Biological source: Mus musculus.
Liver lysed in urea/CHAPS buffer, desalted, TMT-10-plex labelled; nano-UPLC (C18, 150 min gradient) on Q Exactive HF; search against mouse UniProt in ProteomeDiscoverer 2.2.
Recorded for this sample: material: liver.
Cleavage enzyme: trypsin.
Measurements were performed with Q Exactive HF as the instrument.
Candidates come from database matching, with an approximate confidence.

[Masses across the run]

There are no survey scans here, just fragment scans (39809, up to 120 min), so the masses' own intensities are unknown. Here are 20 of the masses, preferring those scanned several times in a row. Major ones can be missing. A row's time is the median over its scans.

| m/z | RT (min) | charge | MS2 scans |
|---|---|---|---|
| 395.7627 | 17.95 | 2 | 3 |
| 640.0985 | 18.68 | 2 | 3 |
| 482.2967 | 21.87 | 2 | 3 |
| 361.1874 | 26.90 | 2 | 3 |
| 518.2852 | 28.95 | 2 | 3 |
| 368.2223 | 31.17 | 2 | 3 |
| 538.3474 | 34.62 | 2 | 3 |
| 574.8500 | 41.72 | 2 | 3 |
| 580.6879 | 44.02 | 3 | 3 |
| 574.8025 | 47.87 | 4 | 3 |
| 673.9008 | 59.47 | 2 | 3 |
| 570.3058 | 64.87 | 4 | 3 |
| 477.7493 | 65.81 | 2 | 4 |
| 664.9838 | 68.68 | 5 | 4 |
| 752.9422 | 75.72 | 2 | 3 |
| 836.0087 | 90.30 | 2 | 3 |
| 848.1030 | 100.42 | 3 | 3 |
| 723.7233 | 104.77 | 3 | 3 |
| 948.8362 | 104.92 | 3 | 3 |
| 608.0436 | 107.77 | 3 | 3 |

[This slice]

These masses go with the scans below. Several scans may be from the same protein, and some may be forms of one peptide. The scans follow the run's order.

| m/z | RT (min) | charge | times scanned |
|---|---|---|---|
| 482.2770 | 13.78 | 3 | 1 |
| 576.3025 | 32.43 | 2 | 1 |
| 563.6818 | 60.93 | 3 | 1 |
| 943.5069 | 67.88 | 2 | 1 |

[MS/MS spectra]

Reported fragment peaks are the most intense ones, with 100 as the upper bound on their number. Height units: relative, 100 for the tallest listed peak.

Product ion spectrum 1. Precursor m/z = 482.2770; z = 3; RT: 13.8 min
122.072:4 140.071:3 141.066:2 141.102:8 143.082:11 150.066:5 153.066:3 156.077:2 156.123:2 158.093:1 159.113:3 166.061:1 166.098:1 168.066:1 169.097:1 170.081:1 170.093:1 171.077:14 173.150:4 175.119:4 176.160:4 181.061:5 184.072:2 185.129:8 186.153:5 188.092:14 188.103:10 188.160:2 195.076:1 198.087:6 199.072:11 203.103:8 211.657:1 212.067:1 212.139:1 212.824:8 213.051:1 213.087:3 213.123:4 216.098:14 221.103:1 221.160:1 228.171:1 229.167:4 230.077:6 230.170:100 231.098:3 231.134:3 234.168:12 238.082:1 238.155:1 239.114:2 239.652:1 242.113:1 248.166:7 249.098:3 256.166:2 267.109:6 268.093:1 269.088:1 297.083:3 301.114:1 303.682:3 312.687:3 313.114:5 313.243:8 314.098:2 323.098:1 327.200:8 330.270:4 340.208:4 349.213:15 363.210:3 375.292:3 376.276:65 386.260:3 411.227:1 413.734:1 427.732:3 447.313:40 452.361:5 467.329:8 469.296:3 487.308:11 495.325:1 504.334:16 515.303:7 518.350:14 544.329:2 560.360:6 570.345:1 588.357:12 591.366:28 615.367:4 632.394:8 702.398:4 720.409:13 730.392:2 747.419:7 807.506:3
Putative peptide: TEK[+229.1629]HESQK[+229.1629] (0.99)
Annotated peaks: 203.103 a(2), 213.087 b(2)-H2O, 230.170 intact tag, 231.098 b(2), 363.210 b(4)++, 376.276 y(1), 427.732 b(5)++, 487.308 y(2)-NH3, 504.334 y(2), 560.360 a(3), 570.345 b(3)-H2O, 588.357 b(3), 591.366 y(3), 702.398 y(4)-H2O, 720.409 y(4)

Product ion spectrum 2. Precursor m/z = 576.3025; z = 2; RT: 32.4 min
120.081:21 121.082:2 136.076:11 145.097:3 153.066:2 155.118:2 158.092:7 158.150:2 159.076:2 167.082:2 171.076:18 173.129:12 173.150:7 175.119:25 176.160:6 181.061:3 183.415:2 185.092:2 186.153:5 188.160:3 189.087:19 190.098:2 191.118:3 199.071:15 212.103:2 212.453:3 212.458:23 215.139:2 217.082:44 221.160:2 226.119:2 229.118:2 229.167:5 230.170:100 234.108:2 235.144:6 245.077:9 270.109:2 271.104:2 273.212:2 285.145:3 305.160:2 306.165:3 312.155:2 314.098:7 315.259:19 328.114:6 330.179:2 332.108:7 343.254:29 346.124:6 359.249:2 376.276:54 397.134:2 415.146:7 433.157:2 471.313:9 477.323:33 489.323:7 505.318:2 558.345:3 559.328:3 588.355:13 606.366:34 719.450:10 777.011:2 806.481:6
Putative peptide: TDESIETK[+229.1629] (0.99)
Annotated peaks: 189.087 a(2), 199.071 b(2)-H2O, 217.082 b(2), 230.170 intact tag, 314.098 internal DES-H2O, 328.114 b(3)-H2O, 332.108 internal DES, 346.124 b(3), 359.249 y(1)-NH3, 376.276 y(1), 415.146 b(4)-H2O, 433.157 b(4), 477.323 y(2), 588.355 y(3)-H2O, 606.366 y(3), 719.450 y(4), 806.481 y(5)

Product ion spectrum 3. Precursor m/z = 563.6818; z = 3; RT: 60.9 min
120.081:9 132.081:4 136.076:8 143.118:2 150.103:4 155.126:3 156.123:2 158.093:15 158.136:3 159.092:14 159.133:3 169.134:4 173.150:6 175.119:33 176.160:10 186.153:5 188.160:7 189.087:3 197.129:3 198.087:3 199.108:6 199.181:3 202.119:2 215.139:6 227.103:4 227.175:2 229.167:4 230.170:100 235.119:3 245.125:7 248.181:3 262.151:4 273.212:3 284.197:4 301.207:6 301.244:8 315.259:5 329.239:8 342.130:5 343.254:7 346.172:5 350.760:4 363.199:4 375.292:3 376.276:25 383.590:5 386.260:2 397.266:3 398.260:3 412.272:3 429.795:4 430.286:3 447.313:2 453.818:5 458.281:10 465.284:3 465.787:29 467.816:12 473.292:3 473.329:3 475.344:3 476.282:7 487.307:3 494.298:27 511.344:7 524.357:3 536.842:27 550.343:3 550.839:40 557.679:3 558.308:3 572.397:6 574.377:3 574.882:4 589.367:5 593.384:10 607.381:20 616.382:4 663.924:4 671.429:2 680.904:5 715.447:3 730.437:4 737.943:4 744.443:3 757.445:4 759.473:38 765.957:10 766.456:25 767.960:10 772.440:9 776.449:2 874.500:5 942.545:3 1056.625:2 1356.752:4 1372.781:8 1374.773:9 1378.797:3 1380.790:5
Putative peptide: [+229.1629]-VEK[+229.1629]DGLILTSR (0.99)
Annotated peaks: 158.093 y(1)-NH3, 175.119 y(1), 230.170 intact tag, 245.125 y(2)-NH3, 262.151 y(2), 284.197 internal GLI, 301.244 a(1), 329.239 b(1), 346.172 y(3)-NH3, 363.199 y(3), 430.286 a(2), 458.281 b(2), 465.787 b(4)++, 476.282 y(4), 494.298 b(5)++, 550.839 b(6)++, 557.679 precursor-H2O+++, 589.367 y(5), 607.381 b(7)++, 616.382 y(9)++, 663.924 b(8)++, 680.904 y(10)++, 759.473 y(7), 874.500 y(8)

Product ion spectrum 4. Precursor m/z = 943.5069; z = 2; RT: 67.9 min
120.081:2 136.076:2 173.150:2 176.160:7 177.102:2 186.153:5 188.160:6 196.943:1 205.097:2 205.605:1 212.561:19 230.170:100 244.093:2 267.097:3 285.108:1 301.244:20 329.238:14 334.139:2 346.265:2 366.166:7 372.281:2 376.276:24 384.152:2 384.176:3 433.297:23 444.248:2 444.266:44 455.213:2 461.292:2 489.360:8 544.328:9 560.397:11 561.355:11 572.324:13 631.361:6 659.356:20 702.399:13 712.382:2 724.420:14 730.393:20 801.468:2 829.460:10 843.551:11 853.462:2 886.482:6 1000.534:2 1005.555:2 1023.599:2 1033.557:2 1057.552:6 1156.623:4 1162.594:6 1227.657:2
Putative peptide: [+229.1629]-VDQSAVGFEYQGK[+229.1629] (0.99)
Annotated peaks: 120.081 F immonium, 136.076 Y immonium, 177.102 internal GF-CO, 205.097 internal GF, 230.170 intact tag, 244.093 internal DQ, 301.244 a(1), 329.238 b(1), 334.139 internal GFE, 376.276 y(1), 433.297 y(2), 444.266 b(2), 544.328 a(3), 561.355 y(3), 572.324 b(3), 631.361 a(4), 659.356 b(4), 702.399 a(5), 712.382 b(5)-H2O, 724.420 y(4), 730.393 b(5), 801.468 a(6), 829.460 b(6), 853.462 y(5), 886.482 b(7), 1000.534 y(6), 1005.555 a(8), 1033.557 b(8), 1057.552 y(7), 1156.623 y(8), 1162.594 b(9), 1227.657 y(9)

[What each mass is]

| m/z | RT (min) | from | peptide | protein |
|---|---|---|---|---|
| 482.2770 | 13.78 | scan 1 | TEK[+229.1629]HESQK[+229.1629] | Cttn |
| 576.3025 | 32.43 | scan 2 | TDESIETK[+229.1629] | Sdhaf2 |
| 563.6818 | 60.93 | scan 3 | [+229.1629]-VEK[+229.1629]DGLILTSR | Park7 |
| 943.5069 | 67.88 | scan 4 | [+229.1629]-VDQSAVGFEYQGK[+229.1629] | Cttn |

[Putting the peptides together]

- Scans 1 and 4: 2 peptides of Src substrate cortactin (Cttn, Q60598). These scans cover residues 132-144 and 182-189 of its 546 residues.